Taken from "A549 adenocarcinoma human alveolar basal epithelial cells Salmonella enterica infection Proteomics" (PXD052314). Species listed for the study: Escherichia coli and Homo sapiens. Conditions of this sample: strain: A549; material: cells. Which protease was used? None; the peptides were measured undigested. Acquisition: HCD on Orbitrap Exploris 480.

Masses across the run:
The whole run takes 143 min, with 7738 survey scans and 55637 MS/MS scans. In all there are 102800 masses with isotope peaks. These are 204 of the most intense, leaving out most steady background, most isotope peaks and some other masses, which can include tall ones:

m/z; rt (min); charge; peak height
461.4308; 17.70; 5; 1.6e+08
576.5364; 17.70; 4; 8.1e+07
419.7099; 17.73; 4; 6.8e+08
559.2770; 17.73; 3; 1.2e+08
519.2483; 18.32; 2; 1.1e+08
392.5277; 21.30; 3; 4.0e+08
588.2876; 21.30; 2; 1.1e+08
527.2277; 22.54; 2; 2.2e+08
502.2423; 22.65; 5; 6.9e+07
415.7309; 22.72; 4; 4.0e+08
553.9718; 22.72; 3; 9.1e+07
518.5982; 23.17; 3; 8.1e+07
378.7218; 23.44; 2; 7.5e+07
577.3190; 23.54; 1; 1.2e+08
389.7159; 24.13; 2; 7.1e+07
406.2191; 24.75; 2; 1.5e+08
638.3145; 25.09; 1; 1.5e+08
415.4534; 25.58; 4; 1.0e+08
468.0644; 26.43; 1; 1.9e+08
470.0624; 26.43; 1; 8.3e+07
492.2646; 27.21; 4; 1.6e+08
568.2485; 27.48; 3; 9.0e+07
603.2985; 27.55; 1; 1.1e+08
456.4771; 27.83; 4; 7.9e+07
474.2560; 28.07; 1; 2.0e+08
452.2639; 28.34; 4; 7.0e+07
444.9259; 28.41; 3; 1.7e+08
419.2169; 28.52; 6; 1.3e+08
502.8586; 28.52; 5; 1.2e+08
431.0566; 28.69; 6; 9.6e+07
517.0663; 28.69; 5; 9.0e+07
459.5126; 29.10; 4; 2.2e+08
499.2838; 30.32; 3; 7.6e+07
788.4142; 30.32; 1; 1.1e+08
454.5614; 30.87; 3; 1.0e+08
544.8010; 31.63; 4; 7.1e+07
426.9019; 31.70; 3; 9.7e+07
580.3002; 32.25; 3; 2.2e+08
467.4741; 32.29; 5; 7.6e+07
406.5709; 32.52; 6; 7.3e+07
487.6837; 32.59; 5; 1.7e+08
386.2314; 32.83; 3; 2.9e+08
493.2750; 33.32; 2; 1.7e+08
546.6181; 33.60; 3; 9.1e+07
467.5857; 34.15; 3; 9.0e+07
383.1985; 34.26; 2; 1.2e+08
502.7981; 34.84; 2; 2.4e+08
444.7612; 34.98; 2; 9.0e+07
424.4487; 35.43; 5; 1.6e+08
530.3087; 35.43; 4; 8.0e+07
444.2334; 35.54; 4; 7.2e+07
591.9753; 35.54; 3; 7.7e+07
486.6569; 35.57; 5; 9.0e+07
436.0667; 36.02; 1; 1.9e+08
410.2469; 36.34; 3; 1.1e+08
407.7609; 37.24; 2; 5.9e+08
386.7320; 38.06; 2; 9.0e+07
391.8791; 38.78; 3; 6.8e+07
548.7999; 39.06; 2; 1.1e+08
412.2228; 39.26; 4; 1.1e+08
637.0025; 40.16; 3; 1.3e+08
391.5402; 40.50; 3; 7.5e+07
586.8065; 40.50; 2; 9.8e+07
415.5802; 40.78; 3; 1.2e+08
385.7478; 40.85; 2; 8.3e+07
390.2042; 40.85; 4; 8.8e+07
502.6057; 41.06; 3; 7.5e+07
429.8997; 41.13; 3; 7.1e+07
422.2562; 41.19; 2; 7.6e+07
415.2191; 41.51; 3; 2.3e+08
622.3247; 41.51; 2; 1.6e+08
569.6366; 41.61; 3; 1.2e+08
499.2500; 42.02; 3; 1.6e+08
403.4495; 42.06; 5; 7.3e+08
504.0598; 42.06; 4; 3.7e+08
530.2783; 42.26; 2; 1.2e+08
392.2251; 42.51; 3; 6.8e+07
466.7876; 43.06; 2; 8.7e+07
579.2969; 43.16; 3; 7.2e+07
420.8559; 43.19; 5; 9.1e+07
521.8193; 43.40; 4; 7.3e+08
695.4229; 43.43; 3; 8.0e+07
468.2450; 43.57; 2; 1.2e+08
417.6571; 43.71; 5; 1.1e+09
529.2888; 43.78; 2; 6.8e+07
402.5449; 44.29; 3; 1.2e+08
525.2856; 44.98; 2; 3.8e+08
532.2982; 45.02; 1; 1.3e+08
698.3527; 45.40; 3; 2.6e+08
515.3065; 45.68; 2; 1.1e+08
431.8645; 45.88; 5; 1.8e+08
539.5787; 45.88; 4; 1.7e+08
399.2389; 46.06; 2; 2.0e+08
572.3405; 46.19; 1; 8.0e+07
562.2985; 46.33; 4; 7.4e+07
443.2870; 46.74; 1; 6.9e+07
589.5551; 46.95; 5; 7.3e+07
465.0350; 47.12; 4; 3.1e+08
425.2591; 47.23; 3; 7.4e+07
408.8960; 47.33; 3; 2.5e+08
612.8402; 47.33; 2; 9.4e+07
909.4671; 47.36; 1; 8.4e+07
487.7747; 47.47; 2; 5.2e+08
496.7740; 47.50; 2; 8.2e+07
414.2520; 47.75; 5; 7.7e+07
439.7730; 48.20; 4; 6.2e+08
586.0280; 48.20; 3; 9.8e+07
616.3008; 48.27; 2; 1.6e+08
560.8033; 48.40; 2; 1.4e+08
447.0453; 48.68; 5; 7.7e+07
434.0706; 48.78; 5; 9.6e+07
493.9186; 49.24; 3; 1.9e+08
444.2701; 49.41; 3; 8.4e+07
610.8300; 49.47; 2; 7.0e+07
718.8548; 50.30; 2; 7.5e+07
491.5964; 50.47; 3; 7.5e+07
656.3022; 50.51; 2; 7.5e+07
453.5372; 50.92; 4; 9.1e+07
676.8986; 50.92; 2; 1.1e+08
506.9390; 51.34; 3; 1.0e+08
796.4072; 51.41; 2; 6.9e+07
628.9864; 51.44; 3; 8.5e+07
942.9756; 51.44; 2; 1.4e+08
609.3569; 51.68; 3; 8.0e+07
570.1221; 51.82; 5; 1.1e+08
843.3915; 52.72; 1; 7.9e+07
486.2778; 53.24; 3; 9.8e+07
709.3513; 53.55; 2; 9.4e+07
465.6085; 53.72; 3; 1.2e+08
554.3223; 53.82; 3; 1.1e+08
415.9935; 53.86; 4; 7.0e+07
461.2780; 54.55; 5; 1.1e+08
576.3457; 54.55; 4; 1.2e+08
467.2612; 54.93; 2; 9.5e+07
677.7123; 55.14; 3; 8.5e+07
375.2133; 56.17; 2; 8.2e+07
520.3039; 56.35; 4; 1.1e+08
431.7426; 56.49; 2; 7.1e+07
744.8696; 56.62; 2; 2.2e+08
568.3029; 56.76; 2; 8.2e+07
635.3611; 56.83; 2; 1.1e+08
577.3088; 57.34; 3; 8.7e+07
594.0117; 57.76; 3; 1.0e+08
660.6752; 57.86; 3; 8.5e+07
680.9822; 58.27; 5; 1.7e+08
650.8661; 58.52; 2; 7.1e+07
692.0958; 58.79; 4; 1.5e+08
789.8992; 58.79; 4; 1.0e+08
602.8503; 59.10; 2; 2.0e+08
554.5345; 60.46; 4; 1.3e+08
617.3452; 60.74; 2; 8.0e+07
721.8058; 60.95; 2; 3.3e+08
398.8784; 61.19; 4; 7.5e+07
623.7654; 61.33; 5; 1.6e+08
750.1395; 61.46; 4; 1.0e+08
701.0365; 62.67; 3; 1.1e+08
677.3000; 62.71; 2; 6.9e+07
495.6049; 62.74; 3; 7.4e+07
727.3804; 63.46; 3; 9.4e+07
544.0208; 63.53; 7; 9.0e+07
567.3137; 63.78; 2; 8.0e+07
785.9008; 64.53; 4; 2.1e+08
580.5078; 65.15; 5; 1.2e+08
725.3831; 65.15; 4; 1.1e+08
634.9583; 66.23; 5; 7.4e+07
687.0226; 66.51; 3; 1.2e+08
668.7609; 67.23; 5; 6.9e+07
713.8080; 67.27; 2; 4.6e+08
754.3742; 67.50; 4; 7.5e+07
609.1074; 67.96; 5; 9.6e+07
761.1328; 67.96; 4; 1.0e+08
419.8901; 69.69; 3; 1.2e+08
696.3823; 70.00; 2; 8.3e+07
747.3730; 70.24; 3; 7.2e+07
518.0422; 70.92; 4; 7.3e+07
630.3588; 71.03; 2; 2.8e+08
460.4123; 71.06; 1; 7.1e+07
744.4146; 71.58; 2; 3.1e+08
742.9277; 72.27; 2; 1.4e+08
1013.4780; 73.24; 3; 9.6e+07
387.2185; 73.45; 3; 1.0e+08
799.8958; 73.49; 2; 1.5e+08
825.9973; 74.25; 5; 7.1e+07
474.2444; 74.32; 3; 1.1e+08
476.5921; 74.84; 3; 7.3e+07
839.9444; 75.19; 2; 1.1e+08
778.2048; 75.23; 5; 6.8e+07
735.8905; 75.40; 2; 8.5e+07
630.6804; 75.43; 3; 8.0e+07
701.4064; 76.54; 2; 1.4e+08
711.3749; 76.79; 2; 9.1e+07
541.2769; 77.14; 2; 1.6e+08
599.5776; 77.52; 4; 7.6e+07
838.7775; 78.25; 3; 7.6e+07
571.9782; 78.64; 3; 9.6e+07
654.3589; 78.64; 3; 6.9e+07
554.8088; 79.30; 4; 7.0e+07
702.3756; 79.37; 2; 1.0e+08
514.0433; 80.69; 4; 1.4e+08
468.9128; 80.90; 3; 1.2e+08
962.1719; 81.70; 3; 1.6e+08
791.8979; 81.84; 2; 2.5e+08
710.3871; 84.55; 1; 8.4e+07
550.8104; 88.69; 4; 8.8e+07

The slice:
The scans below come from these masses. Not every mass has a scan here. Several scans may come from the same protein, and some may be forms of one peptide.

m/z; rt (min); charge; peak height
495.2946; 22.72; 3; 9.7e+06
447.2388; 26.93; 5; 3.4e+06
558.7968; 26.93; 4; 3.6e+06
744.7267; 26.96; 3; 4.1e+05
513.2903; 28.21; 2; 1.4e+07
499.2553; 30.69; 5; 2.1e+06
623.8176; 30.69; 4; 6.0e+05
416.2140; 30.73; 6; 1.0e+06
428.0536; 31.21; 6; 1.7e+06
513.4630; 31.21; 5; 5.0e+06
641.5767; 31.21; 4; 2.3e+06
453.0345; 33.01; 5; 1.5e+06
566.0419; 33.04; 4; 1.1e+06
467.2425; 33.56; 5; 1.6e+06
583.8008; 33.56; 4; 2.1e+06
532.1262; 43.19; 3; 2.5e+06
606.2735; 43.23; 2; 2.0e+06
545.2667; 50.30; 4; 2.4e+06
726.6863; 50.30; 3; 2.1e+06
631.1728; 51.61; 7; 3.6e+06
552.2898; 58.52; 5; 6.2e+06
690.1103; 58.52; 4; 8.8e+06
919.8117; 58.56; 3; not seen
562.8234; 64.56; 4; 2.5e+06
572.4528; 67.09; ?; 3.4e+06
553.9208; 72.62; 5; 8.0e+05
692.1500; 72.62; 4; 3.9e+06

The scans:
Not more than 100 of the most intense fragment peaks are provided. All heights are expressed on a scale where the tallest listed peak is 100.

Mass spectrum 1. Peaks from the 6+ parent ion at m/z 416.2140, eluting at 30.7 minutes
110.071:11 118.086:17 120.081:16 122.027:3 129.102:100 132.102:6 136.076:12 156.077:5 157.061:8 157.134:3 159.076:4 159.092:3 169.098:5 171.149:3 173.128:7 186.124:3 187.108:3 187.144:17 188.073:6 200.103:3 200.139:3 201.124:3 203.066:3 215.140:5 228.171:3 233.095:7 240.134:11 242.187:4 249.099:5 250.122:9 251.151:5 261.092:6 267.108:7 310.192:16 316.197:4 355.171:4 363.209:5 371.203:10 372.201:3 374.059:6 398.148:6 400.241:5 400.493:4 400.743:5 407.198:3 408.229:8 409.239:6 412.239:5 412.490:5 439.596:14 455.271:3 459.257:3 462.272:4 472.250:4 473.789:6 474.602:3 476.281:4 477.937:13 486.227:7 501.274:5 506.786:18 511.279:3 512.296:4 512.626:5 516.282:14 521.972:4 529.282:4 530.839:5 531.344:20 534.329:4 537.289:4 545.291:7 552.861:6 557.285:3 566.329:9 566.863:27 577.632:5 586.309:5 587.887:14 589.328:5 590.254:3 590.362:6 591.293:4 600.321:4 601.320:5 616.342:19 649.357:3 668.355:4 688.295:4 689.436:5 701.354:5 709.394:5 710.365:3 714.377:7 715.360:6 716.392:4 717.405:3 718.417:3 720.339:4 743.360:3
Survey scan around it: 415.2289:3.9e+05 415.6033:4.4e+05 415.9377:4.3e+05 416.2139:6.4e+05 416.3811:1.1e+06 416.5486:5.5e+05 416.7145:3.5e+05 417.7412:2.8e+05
Plausible peptides:
#1 MEKPASTNSDDVRDEKVKVLKC [99%]
Ions assigned: y1 at 122.027; y2 at 250.122; y3 at 363.209; y4 at 462.272; y5 at 590.362; y6 at 689.436; y8^2 at 473.789; y8^3 at 316.197; y11^3 at 439.596; y12^2 at 716.392; y12^3 at 477.937; y13^3 at 516.282; y14^3 at 545.291; b2 at 261.092; b5 at 557.285; a2 at 233.095; a5 at 529.282

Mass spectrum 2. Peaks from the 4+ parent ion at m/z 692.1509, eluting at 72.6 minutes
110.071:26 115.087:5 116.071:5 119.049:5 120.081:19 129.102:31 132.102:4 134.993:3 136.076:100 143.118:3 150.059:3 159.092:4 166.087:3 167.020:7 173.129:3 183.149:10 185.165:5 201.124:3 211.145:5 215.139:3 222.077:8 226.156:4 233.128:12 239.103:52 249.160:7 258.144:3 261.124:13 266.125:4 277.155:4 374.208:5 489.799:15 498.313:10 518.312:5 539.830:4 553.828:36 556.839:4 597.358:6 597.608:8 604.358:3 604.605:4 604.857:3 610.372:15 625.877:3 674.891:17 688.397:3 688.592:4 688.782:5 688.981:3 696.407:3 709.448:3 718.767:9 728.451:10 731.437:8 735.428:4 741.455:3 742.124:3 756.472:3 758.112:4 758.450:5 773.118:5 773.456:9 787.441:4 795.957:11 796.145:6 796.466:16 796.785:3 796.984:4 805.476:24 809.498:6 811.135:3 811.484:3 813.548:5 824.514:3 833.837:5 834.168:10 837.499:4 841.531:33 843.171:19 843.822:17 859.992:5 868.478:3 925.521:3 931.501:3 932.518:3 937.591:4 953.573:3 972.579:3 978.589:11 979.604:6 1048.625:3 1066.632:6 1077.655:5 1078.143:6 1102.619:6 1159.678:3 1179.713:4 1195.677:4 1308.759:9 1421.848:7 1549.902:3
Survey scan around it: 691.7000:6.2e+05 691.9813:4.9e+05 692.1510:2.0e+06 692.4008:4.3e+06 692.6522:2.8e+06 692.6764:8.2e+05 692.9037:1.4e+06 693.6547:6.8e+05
Plausible peptides:
#1 RIFTPLLHQIELEKPKPIPYIYG [99%]
Ions assigned: y2 at 239.103; b4 at 518.312; b6 at 728.451; b7 at 841.531; b8 at 978.589; b8^2 at 489.799; b9^2 at 553.828; b10^2 at 610.372; b11^2 at 674.891; b12^2 at 731.437; b13^2 at 795.957; b14^2 at 859.992; b16^2 at 972.579; b18^2 at 1077.655; b18^3 at 718.767; b20^3 at 805.476; b21^3 at 843.171; b5-H2O at 597.358; b7-NH3 at 824.514; b13-NH3^2 at 787.441; internal-PL-CO at 183.149; internal-PL at 211.145; internal-KP at 226.156; internal-PY-CO at 233.128; internal-YI-CO at 249.160; internal-EK at 258.144; internal-PY at 261.124; internal-HQ at 266.125; internal-YI at 277.155; internal-IPY at 374.208; internal-PKPIPY at 696.407; imm H at 110.071; imm F at 120.081; imm Y at 136.076; b13^2+i at 796.466

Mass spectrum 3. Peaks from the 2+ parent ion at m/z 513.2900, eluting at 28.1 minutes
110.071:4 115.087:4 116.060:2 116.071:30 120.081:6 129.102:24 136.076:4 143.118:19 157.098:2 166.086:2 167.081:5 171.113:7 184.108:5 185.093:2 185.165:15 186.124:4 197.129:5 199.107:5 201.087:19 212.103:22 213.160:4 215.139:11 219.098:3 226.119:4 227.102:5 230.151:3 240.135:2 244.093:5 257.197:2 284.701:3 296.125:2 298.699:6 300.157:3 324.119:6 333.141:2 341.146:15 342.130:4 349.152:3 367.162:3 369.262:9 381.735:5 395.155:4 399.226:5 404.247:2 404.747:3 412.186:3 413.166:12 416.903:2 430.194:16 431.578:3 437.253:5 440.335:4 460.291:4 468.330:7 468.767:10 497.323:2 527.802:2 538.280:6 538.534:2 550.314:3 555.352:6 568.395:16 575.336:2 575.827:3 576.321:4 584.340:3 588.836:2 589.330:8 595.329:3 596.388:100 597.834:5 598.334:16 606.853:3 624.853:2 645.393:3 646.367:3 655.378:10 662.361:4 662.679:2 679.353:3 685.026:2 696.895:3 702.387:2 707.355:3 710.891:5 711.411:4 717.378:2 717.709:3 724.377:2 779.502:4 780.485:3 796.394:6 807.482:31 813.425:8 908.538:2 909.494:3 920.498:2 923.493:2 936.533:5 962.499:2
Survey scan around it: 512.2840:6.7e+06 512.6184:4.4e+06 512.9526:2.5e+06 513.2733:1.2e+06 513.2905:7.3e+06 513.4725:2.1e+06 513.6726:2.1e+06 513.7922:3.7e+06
Plausible peptides:
#1 VIRVQPNEA [99%]
Ions assigned: y2 at 219.098; y3 at 333.141; y4 at 430.194; y7 at 813.425; b2 at 213.160; b3 at 369.262; b4 at 468.330; b5 at 596.388; b5^2 at 298.699; b7 at 807.482; b7^2 at 404.247; b8 at 936.533; b8^2 at 468.767; y2-H2O at 201.087; y4-H2O at 412.186; y4-NH3 at 413.166; y7-NH3 at 796.394; a2 at 185.165; a4 at 440.335; a5 at 568.395; a8 at 908.538; internal-PNE at 341.146; internal-IRVQ at 497.323

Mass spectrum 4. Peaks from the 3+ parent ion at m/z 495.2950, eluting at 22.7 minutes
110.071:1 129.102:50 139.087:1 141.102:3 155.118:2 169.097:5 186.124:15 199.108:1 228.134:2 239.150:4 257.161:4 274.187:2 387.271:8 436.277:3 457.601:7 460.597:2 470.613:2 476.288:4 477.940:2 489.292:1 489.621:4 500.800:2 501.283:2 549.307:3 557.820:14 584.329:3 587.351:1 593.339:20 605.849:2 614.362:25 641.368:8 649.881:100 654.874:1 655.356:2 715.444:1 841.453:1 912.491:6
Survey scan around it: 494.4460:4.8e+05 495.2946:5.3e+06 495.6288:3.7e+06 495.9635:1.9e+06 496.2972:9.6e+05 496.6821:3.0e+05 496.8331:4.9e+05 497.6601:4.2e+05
Plausible peptides:
#1 GKALNERKAEVRL [99%]
Ions assigned: y3 at 387.271; y5 at 587.351; y6 at 715.444; y7^2 at 436.277; y8^2 at 500.800; y9^2 at 557.820; y10^2 at 614.362; y11^2 at 649.881; y12^3 at 476.288; b2 at 186.124; b3 at 257.161; b10^2 at 549.307; y10-NH3^2 at 605.849; y11-NH3^2 at 641.368; b2-NH3 at 169.097; b3-H2O at 239.150; prec-H2O^3 at 489.292; prec-NH3^3 at 489.621; internal-LN at 228.134

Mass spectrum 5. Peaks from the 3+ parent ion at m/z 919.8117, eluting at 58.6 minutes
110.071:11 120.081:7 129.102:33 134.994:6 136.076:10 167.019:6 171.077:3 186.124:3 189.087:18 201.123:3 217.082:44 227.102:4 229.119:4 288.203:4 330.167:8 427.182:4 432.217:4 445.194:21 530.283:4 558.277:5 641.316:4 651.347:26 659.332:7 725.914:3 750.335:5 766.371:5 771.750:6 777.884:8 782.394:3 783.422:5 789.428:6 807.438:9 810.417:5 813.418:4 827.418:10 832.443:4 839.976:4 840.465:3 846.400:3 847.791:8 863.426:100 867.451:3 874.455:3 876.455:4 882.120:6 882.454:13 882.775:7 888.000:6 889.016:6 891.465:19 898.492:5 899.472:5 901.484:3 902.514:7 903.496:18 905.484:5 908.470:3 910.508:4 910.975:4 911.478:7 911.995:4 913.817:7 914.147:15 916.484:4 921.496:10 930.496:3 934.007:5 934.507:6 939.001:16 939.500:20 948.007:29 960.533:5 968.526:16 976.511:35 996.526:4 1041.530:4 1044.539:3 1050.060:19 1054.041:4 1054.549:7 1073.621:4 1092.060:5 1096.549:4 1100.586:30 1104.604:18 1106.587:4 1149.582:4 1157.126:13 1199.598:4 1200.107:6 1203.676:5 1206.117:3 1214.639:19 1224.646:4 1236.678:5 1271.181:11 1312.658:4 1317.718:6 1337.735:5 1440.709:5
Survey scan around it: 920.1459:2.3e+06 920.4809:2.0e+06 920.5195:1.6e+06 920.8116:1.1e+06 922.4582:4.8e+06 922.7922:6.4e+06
Plausible peptides:
#1 SELDLTYGNRYKNVKLPDAYERL [99%]
Ions assigned: y2 at 288.203; y5 at 651.347; y6 at 766.371; y7 at 863.426; y7^2 at 432.217; y8 at 976.511; y9 at 1104.604; y10 at 1203.676; y11 at 1317.718; y16^2 at 968.526; y17^2 at 1050.060; y18^2 at 1100.586; y19^2 at 1157.126; y20^2 at 1214.639; y21^2 at 1271.181; y21^3 at 847.791; b2 at 217.082; b3 at 330.167; b4 at 445.194; b5 at 558.277; b6 at 659.332; b12 at 1440.709; b13^2 at 777.884; b14^2 at 827.418; b15^2 at 891.465; b16^2 at 948.007; b17^2 at 996.526; b18^2 at 1054.041; y7-NH3 at 846.400; y18-NH3^2 at 1092.060; y20-NH3^2 at 1206.117; b4-H2O at 427.182; b6-H2O at 641.316; b15-H2O^2 at 882.454; b16-H2O^2 at 939.001; b16-NH3^2 at 939.500; a2 at 189.087; a5 at 530.283; prec-H2O^3 at 913.817; prec-NH3^3 at 914.147; internal-LD-CO at 201.123; internal-LD at 229.119; imm Y at 136.076; b18^2+i at 1054.549

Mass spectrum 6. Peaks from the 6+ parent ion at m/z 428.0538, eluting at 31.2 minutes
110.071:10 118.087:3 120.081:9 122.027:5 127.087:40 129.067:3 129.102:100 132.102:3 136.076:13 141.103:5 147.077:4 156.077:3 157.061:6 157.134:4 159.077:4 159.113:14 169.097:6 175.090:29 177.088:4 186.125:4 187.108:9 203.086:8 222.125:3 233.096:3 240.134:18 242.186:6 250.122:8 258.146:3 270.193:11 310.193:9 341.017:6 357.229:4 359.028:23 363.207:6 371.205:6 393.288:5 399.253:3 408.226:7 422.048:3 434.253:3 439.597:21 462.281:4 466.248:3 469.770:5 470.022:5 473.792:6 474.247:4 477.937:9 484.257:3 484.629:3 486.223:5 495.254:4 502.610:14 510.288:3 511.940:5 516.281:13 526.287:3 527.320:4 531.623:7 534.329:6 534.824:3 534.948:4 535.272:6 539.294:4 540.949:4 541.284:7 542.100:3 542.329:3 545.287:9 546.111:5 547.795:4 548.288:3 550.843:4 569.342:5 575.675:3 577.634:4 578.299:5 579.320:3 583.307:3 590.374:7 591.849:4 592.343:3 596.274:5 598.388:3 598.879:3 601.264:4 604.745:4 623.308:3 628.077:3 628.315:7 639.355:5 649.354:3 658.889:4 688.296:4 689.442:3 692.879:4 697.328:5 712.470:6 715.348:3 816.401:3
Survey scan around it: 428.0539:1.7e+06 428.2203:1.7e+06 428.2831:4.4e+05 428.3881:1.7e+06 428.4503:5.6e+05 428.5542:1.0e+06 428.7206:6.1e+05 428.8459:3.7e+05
Compared with scan 1, the neutral mass is about 71.04 Da heavier. Recurring here: scan 1's y4, y5, y6, y8^2, y11^3, y12^3, y13^3 and y14^3. Moved by the same mass: scan 1's b5 to 628.315 (b6 here).
Plausible peptides:
#1 AMEKPASTNSDDVRDEKVKVLKC [99%]
Ions assigned: y1 at 122.027; y2 at 250.122; y3 at 363.207; y4 at 462.281; y5 at 590.374; y6 at 689.442; y8^2 at 473.792; y11^2 at 658.889; y11^3 at 439.597; y12^3 at 477.937; y13^3 at 516.281; y14^3 at 545.287; y15^3 at 583.307; b2 at 203.086; b6 at 628.315; b7 at 715.348; b8 at 816.401; y2-NH3 at 233.096; b7-H2O at 697.328; a2 at 175.090; internal-DVR at 371.205

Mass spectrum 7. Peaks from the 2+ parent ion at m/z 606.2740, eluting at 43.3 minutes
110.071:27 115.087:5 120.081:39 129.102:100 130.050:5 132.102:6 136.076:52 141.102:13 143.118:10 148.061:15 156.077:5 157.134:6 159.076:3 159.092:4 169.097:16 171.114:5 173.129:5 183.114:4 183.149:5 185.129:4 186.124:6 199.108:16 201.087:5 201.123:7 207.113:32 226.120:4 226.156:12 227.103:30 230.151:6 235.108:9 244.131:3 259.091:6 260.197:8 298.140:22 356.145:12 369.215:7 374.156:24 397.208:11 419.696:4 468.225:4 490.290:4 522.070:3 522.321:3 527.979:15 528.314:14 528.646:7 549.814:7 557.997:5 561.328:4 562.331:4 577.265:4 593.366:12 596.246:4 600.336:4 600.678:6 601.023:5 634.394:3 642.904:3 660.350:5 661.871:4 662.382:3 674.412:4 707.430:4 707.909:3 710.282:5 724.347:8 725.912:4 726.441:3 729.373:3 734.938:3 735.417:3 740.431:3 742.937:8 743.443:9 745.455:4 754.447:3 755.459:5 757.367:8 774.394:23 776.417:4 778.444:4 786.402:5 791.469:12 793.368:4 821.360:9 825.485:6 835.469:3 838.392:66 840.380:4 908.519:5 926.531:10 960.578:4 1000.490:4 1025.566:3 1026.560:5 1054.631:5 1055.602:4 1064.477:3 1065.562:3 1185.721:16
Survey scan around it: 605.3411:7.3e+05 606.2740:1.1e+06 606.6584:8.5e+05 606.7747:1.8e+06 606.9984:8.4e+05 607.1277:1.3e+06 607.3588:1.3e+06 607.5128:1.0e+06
Plausible peptides:
#1 KPGM[+15.9949]FFNPEE [85%]
#2 none of these [15%]
Ions assigned: y1 at 148.061; y3 at 374.156; b2 at 226.156; b6 at 724.347; b7 at 838.392; b7^2 at 419.696; b8^2 at 468.225; b9 at 1064.477; y1-H2O at 130.050; y2-H2O at 259.091; y3-H2O at 356.145; b6-CH4SO at 660.350; b7-CH4SO at 774.394; b7-NH3 at 821.360; b9-CH4SO at 1000.490; imm F at 120.081

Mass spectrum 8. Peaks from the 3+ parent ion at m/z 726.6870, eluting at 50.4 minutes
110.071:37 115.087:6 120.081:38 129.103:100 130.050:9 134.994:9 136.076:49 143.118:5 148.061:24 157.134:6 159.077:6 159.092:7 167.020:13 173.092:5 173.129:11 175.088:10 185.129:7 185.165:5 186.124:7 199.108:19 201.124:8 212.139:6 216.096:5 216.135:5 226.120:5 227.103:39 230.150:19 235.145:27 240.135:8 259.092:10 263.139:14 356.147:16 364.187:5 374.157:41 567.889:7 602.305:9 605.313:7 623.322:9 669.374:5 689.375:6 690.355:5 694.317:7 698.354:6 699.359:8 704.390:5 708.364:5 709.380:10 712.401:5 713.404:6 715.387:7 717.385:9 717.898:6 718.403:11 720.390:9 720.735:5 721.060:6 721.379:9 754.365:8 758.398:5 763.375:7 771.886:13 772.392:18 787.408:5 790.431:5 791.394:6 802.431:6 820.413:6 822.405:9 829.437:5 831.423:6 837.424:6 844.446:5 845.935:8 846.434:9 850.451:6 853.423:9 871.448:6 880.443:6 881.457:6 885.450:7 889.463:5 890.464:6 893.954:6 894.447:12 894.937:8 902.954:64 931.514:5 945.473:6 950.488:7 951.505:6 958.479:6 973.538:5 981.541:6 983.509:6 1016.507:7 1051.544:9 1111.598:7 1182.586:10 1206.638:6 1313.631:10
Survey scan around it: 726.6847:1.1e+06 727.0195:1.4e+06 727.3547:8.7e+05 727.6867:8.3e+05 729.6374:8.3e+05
Compared with scan 7, the neutral mass is about 966.51 Da heavier. The peaks in common include scan 7's y1 and y3. Shifted by that mass, divided by the ion's charge: scan 7's b7^2 to 902.954 (b15^2 here).
Plausible peptides:
#1 VYTKMMTKKPGMFFNPEE [99%]
Ions assigned: y1 at 148.061; y3 at 374.157; b2 at 263.139; b3 at 364.187; b5 at 623.322; b6 at 754.365; b8 at 983.509; b9 at 1111.598; b13^2 at 772.392; b14^2 at 845.935; b15^2 at 902.954; y1-H2O at 130.050; y2-H2O at 259.092; y3-H2O at 356.147; b5-H2O at 605.313; b12-NH3^2 at 690.355; b14-NH3^2 at 837.424; b15-H2O^2 at 893.954; b15-NH3^2 at 894.447; a2 at 235.145; imm F at 120.081; imm Y at 136.076; b14^2+i at 846.434

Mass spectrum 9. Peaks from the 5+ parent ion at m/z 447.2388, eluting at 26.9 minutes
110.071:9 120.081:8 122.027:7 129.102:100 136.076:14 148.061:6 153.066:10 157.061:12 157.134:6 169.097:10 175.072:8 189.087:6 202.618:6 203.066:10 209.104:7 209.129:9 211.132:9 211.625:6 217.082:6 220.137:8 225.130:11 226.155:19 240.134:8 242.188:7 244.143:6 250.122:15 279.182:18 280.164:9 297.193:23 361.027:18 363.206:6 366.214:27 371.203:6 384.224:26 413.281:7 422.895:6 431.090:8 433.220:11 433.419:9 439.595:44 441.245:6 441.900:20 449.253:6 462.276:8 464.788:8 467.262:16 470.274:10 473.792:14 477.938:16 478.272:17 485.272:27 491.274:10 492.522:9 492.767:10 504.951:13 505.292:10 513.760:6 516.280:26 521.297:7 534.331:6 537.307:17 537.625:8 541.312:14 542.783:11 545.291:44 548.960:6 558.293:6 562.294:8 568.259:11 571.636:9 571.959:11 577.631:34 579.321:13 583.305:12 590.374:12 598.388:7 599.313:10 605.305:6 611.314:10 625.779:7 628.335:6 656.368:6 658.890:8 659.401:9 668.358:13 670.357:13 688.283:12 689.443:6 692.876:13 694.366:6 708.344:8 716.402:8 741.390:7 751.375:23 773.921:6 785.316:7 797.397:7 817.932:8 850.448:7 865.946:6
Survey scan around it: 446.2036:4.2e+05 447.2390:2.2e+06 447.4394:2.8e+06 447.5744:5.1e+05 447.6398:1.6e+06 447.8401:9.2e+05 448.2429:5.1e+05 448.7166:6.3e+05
Relative to scan 1, the neutral mass is about 260.08 Da lighter. Recurring here: scan 1's y5, y6, y8^2, y11^3, y12^2, y12^3, y13^3 and y14^3.
Plausible peptides:
#1 KPASTNSDDVRDEKVKVLKC [99%]
Ions assigned: y1 at 122.027; y2 at 250.122; y3 at 363.206; y4 at 462.276; y5 at 590.374; y6 at 689.443; y8^2 at 473.792; y11^2 at 658.890; y11^3 at 439.595; y12^2 at 716.402; y12^3 at 477.938; y13^2 at 773.921; y13^3 at 516.280; y14^3 at 545.291; y15^3 at 583.305; b2 at 226.155; b3 at 297.193; b4 at 384.224; b5 at 485.272; b6 at 599.313; y8-H2O^2 at 464.788; y15-NH3^2 at 865.946; b2-NH3 at 209.129; b3-H2O at 279.182; b3-NH3 at 280.164; b4-H2O at 366.214; b5-H2O at 467.262; internal-DVR at 371.203; y12^3+i at 478.272

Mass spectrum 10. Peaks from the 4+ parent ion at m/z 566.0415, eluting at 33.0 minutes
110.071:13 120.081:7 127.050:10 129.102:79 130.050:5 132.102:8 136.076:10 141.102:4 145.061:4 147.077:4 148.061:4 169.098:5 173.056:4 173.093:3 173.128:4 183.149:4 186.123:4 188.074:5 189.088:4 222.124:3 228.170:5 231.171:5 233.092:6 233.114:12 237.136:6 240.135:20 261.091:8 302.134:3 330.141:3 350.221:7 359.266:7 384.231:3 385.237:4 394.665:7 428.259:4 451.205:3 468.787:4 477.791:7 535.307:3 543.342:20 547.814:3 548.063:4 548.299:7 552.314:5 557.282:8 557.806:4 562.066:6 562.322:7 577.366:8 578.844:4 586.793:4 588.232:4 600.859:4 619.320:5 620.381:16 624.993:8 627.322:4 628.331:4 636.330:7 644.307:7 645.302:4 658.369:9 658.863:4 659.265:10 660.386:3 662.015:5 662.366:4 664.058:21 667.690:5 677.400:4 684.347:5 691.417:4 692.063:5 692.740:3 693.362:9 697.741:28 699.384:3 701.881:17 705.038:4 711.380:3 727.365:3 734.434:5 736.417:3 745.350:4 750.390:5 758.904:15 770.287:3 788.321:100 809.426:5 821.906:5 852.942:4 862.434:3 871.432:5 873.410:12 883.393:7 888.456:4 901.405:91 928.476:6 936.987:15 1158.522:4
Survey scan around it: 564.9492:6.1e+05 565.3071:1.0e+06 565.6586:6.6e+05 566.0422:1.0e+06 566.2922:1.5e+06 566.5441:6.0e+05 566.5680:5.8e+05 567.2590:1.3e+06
Relative to scan 1, this peptide measures about 231.10 Da lighter. Recurring here: that scan's b2 and b5. Moved by the same mass: scan 1's y3 to 132.102 (y1 here), y4 to 231.171 (y2 here), y5 to 359.266 (y3 here).
Plausible peptides:
#1 MEKPASTNSDDVRDEKVKVL [99%]
Ions assigned: y1 at 132.102; y2 at 231.171; y3 at 359.266; y9^2 at 543.342; y11^2 at 658.369; y12^2 at 701.881; y13^2 at 758.904; y14^2 at 809.426; y15^2 at 852.942; y16^2 at 888.456; y17^2 at 936.987; y17^3 at 624.993; y18^3 at 667.690; b2 at 261.091; b5 at 557.282; b6 at 644.307; b7 at 745.350; y12-NH3^2 at 693.362; y13-NH3^2 at 750.390; y17-NH3^2 at 928.476; a2 at 233.092

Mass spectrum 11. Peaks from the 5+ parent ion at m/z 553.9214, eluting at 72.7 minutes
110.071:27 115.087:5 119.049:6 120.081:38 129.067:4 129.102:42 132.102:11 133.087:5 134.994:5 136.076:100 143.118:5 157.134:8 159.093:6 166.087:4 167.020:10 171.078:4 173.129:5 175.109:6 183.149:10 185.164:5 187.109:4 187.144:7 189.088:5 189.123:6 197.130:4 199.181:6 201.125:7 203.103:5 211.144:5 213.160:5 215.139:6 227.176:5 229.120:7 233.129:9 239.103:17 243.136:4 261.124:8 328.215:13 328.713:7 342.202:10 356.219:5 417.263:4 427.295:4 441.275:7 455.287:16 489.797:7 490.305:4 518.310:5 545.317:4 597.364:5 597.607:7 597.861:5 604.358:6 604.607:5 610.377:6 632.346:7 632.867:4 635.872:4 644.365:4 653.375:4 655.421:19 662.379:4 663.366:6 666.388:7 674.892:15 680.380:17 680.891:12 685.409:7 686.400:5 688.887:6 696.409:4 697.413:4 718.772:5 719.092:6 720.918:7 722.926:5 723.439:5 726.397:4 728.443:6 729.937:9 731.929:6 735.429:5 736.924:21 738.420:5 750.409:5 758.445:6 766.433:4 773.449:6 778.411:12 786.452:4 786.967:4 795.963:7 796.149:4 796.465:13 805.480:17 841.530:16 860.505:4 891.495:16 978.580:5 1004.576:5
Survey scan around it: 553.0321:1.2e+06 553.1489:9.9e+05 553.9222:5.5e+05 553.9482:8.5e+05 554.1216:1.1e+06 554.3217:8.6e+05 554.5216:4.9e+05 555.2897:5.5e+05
The same neutral mass as scan 2, in a different charge state and at about the same time. The peaks in common include scan 2's b8, b8^2, b10^2, b11^2, b13^2, b18^3, b20^3 and y2.
Plausible peptides:
#1 RIFTPLLHQIELEKPKPIPYIYG [99%]
Ions assigned: y2 at 239.103; b3 at 417.263; b4 at 518.310; b6 at 728.443; b7 at 841.530; b8 at 978.580; b8^2 at 489.797; b10^2 at 610.377; b11^2 at 674.892; b13^2 at 795.963; b18^3 at 718.772; b20^3 at 805.480; y11-NH3^2 at 644.365; b6-NH3^2 at 356.219; b9-NH3^2 at 545.317; b11-NH3^2 at 666.388; b12-NH3^2 at 722.926; internal-PKPIPY at 696.409; imm H at 110.071; imm F at 120.081; imm Y at 136.076; b13^2+i at 796.465

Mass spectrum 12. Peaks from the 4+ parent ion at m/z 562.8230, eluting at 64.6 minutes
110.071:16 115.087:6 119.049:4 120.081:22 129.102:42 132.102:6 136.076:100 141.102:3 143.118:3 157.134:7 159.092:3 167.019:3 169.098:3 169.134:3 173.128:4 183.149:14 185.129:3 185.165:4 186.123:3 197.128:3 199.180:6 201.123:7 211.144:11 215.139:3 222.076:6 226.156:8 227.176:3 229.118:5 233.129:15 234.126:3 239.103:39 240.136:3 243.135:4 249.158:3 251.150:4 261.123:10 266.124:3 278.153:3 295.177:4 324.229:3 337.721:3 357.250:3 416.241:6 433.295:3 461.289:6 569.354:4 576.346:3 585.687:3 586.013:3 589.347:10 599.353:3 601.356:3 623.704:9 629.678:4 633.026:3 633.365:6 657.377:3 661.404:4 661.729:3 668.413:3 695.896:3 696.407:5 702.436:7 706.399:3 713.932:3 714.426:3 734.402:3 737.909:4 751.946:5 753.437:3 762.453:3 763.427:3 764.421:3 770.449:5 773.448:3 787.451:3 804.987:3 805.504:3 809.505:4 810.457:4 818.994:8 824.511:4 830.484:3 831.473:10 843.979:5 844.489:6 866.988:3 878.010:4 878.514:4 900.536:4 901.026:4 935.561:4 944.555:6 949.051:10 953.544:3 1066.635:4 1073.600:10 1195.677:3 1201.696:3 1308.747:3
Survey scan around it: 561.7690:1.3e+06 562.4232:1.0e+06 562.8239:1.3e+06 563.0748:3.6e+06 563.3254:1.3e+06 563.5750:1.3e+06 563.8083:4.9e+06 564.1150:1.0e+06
Compared with scan 11, the neutral mass is about 517.31 Da lighter. The peaks in common include scan 11's y2. Moved by the same mass, divided by the ion's charge: scan 11's b7 to 324.229 (b3 here), b11^2 to 416.241 (b7^2 here).
Plausible peptides:
#1 PLLHQIELEKPKPIPYIYG [99%]
Ions assigned: y2 at 239.103; b2 at 211.144; b3 at 324.229; b4 at 461.289; b5 at 589.347; b5^2 at 295.177; b6 at 702.436; b7 at 831.473; b7^2 at 416.241; b8 at 944.555; b9 at 1073.600; b10 at 1201.696; b10^2 at 601.356; b12^2 at 713.932; b13^2 at 762.453; b14^2 at 818.994; b16^2 at 949.051; a2 at 183.149; a4 at 433.295; internal-LL-CO at 199.180; internal-IE-CO at 215.139; internal-KP at 226.156; internal-LL at 227.176; internal-PY-CO at 233.129; internal-IE at 243.135; internal-LH at 251.150; internal-PY at 261.123; internal-HQ at 266.124; internal-PKPIPY at 696.407; imm H at 110.071; imm Y at 136.076

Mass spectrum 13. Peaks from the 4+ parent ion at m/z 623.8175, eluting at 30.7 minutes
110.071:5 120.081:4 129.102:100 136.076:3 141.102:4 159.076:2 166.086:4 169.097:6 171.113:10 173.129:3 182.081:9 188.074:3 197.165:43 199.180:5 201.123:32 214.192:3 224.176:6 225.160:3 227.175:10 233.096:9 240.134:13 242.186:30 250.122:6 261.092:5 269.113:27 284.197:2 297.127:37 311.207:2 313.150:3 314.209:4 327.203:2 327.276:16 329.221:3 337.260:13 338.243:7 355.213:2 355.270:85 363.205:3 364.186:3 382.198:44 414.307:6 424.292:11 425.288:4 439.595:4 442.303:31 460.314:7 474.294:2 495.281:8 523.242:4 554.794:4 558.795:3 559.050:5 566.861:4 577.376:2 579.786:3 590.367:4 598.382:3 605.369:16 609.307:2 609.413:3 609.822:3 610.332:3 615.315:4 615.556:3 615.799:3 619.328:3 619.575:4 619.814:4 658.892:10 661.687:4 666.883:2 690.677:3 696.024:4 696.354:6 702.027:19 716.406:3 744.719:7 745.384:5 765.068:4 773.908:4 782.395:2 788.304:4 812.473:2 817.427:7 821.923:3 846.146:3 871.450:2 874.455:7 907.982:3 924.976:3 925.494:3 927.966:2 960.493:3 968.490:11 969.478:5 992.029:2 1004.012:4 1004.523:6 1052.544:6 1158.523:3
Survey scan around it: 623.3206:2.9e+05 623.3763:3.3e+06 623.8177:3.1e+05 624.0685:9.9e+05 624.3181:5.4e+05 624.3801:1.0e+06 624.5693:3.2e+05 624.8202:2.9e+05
Same neutral mass as scan 1, in a different charge state and at about the same time. The peaks in common include scan 1's b2, y2, y3, y5, y11^3 and y12^2.
Plausible peptides:
#1 MEKPASTNSDDVRDEKVKVLKC [90%]
Ions assigned: y2 at 250.122; y3 at 363.205; y5 at 590.367; y11^2 at 658.892; y11^3 at 439.595; y12^2 at 716.406; y13^2 at 773.908; y14^2 at 817.427; y15^2 at 874.455; y16^2 at 924.976; y17^2 at 968.490; y18^2 at 1004.012; y19^2 at 1052.544; y19^3 at 702.027; y20^3 at 744.719; y20^4 at 558.795; b2 at 261.092; a2 at 233.096; y20^4+i at 559.050

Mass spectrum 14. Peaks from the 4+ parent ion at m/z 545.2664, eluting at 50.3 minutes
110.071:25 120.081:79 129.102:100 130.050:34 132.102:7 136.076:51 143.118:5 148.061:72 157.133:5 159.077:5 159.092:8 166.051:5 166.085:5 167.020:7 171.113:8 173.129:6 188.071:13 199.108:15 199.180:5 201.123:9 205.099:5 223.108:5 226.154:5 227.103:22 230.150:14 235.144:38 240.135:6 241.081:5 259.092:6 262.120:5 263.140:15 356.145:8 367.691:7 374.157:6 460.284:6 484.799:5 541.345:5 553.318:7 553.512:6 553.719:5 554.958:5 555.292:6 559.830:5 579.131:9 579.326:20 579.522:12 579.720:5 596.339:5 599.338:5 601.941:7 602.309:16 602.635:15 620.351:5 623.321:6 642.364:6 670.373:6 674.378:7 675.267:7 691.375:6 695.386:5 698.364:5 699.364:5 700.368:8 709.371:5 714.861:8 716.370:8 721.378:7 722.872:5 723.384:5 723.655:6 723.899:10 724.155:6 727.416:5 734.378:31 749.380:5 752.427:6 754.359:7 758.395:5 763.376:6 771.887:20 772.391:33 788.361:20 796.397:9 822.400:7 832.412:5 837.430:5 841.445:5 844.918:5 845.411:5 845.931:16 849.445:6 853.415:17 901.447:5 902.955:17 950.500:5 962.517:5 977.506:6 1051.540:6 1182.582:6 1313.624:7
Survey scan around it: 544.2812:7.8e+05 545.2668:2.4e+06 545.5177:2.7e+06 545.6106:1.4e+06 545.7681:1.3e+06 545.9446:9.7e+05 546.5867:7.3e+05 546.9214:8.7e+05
Same neutral mass as scan 8, in a different charge state and at about the same time. The peaks in common include scan 8's b2, b5, b6, b13^2, b14^2, b15^2, y1 and y3.
Plausible peptides:
#1 VYTKMMTKKPGMFFNPEE [90%]
Ions assigned: y1 at 148.061; y3 at 374.157; b2 at 263.140; b5 at 623.321; b6 at 754.359; b13^2 at 772.391; b14^2 at 845.931; b15^2 at 902.955; b15^3 at 602.309; y1-H2O at 130.050; y2-H2O at 259.092; y3-H2O at 356.145; b14-NH3^2 at 837.430; a2 at 235.144; imm F at 120.081; imm Y at 136.076

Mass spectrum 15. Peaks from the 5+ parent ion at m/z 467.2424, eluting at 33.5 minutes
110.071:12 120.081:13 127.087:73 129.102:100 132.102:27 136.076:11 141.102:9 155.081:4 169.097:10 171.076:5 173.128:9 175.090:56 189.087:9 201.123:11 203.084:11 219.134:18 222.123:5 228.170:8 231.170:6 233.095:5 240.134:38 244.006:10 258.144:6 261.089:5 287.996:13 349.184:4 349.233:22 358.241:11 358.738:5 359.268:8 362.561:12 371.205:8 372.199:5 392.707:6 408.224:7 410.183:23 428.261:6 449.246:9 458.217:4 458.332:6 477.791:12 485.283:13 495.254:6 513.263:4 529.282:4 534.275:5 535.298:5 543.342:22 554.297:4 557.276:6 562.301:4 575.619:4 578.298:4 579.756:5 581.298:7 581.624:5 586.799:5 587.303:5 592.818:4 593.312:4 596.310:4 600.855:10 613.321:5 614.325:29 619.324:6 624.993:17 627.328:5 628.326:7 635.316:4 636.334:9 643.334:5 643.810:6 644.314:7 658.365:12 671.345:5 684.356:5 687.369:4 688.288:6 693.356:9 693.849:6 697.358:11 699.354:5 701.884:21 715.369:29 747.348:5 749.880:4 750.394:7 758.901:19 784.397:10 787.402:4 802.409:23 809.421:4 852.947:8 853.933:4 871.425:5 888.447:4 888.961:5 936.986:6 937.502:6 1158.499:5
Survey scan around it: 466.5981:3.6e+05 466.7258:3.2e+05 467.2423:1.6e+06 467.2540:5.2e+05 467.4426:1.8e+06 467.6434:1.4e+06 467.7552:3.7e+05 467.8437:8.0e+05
Compared with scan 10, the neutral mass is about 71.04 Da heavier. Shared peaks include scan 10's y11^2, y12^2, y13^2, y14^2, y15^2, y16^2, y17^2 and y17^3.
Plausible peptides:
#1 AMEKPASTNSDDVRDEKVKVL [99%]
Ions assigned: y1 at 132.102; y2 at 231.170; y3 at 359.268; y4 at 458.332; y6^2 at 358.241; y9^2 at 543.342; y9^3 at 362.561; y10^2 at 600.855; y11^2 at 658.365; y12^2 at 701.884; y13^2 at 758.901; y14^2 at 809.421; y15^2 at 852.947; y16^2 at 888.447; y17^2 at 936.986; y17^3 at 624.993; b2 at 203.084; b5 at 557.276; y6-H2O^2 at 349.233; y8-NH3^2 at 485.283; y12-NH3^2 at 693.356; y13-NH3^2 at 750.394; a2 at 175.090; a5 at 529.282; internal-DVR at 371.205

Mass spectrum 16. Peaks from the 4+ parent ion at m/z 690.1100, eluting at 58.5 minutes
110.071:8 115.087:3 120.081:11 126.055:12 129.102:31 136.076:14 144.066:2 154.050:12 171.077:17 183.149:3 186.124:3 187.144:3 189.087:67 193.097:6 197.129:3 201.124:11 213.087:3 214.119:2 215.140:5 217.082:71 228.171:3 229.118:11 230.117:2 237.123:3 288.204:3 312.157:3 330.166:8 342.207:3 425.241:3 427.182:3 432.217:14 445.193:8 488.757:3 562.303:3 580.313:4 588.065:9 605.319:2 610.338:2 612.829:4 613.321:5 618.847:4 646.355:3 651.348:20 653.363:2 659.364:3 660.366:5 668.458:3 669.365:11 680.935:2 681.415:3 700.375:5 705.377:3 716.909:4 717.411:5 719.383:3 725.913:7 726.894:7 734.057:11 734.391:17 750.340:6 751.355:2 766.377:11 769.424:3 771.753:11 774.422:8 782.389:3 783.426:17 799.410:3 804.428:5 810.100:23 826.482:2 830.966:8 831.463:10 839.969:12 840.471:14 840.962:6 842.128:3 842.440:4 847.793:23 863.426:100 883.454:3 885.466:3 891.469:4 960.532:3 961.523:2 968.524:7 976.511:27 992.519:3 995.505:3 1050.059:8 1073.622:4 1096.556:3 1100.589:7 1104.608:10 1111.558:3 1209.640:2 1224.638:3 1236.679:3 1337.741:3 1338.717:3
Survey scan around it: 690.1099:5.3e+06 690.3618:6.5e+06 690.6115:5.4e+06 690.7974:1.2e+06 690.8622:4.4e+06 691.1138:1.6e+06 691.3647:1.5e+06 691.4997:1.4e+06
The same neutral mass as scan 5, in a different charge state and at about the same time. Shared peaks include scan 5's y7, y7^2, y8, y9, y16^2, y17^2, y18^2 and y21^3.
Plausible peptides:
#1 SELDLTYGNRYKNVKLPDAYERL [99%]
Ions assigned: y2 at 288.204; y4 at 580.313; y5 at 651.348; y6 at 766.377; y7 at 863.426; y7^2 at 432.217; y8 at 976.511; y8^2 at 488.757; y9 at 1104.608; y11^2 at 659.364; y16^2 at 968.524; y17^2 at 1050.059; y17^3 at 700.375; y18^2 at 1100.589; y18^3 at 734.057; y19^3 at 771.753; y20^3 at 810.100; y21^3 at 847.793; b2 at 217.082; b3 at 330.166; b4 at 445.193; b15^2 at 891.469; y4-H2O at 562.303; b3-H2O at 312.157; b4-H2O at 427.182; a2 at 189.087; internal-NV-CO at 186.124; internal-LT-CO at 187.144; internal-LT-H2O at 197.129; internal-LD-CO at 201.124; internal-PD at 213.087; internal-NV at 214.119; internal-LT at 215.140; internal-VK at 228.171; internal-LD at 229.118; imm Y at 136.076; y18^3+i at 734.391

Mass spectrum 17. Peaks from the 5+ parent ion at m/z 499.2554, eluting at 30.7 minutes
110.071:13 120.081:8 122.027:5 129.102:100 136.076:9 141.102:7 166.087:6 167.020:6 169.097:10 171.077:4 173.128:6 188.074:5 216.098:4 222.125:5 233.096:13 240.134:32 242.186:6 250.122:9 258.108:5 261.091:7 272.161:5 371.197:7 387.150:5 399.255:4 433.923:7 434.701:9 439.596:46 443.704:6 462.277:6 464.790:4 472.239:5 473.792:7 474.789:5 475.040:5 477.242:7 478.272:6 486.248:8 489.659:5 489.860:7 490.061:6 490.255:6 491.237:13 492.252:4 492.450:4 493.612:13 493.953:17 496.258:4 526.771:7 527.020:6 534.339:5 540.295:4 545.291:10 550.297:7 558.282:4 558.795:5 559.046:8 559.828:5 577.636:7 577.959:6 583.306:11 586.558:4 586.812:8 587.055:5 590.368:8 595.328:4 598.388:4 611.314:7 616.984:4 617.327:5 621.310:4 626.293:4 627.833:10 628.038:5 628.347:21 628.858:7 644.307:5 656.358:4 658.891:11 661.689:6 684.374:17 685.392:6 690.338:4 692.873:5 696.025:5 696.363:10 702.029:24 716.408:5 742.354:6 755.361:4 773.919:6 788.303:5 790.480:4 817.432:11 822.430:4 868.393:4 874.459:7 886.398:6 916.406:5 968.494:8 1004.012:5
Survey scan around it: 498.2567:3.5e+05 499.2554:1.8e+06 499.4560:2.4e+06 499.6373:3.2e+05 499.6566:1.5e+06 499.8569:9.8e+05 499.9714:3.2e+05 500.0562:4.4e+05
The same neutral mass as scan 13, in a different charge state and at about the same time. The peaks in common include that scan's y11^3, y12^2, y13^2, y14^2, y15^2, y17^2, y18^2 and y19^3.
Plausible peptides:
#1 MEKPASTNSDDVRDEKVKVLKC [99%]
Ions assigned: y1 at 122.027; y2 at 250.122; y4 at 462.277; y5 at 590.368; y8^2 at 473.792; y11^2 at 658.891; y11^3 at 439.596; y12^2 at 716.408; y13^2 at 773.919; y14^2 at 817.432; y14^3 at 545.291; y15^2 at 874.459; y15^3 at 583.306; y16^3 at 616.984; y17^2 at 968.494; y18^2 at 1004.012; y19^3 at 702.029; b2 at 261.091; b6 at 644.307; y8-H2O^2 at 464.790; b6-H2O at 626.293; a2 at 233.096; internal-DEKV at 472.239

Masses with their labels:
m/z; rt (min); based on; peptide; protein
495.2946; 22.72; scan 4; GKALNERKAEVRL; G6PD
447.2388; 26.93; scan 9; KPASTNSDDVRDEKVKVLKC; G6PD
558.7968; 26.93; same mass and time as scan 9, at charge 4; KPASTNSDDVRDEKVKVLKC; G6PD
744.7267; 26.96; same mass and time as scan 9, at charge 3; KPASTNSDDVRDEKVKVLKC; G6PD
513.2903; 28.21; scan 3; VIRVQPNEA; G6PD
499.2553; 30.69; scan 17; MEKPASTNSDDVRDEKVKVLKC; G6PD
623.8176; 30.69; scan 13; MEKPASTNSDDVRDEKVKVLKC; G6PD
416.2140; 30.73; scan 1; MEKPASTNSDDVRDEKVKVLKC; G6PD
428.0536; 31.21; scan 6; AMEKPASTNSDDVRDEKVKVLKC; G6PD
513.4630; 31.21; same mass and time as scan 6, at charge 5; AMEKPASTNSDDVRDEKVKVLKC; G6PD
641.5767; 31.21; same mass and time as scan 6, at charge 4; AMEKPASTNSDDVRDEKVKVLKC; G6PD
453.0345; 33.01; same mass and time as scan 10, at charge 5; MEKPASTNSDDVRDEKVKVL; G6PD
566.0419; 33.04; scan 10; MEKPASTNSDDVRDEKVKVL; G6PD
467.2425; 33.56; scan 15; AMEKPASTNSDDVRDEKVKVL; G6PD
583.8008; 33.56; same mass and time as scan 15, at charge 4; AMEKPASTNSDDVRDEKVKVL; G6PD
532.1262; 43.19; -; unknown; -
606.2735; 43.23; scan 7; KPGM[+15.9949]FFNPEE; G6PD
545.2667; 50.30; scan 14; VYTKMMTKKPGMFFNPEE; G6PD
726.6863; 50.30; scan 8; VYTKMMTKKPGMFFNPEE; G6PD
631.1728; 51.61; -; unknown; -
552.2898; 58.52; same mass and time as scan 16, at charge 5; SELDLTYGNRYKNVKLPDAYERL; G6PD
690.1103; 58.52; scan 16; SELDLTYGNRYKNVKLPDAYERL; G6PD
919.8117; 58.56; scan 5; SELDLTYGNRYKNVKLPDAYERL; G6PD
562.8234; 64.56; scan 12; PLLHQIELEKPKPIPYIYG; G6PD
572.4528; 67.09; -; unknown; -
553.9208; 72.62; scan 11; RIFTPLLHQIELEKPKPIPYIYG; G6PD
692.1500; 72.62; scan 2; RIFTPLLHQIELEKPKPIPYIYG; G6PD

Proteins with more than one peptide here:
- Scans 1, 2, 3, 4, 5, 6, 7, 8, 9, 10, 11, 12, 13, 14, 15, 16 and 17: 12 peptides of Glucose-6-phosphate 1-dehydrogenase (G6PD, P11413). These scans cover residues 272-294, 359-371, 391-440 and 463-485 of its 515 residues.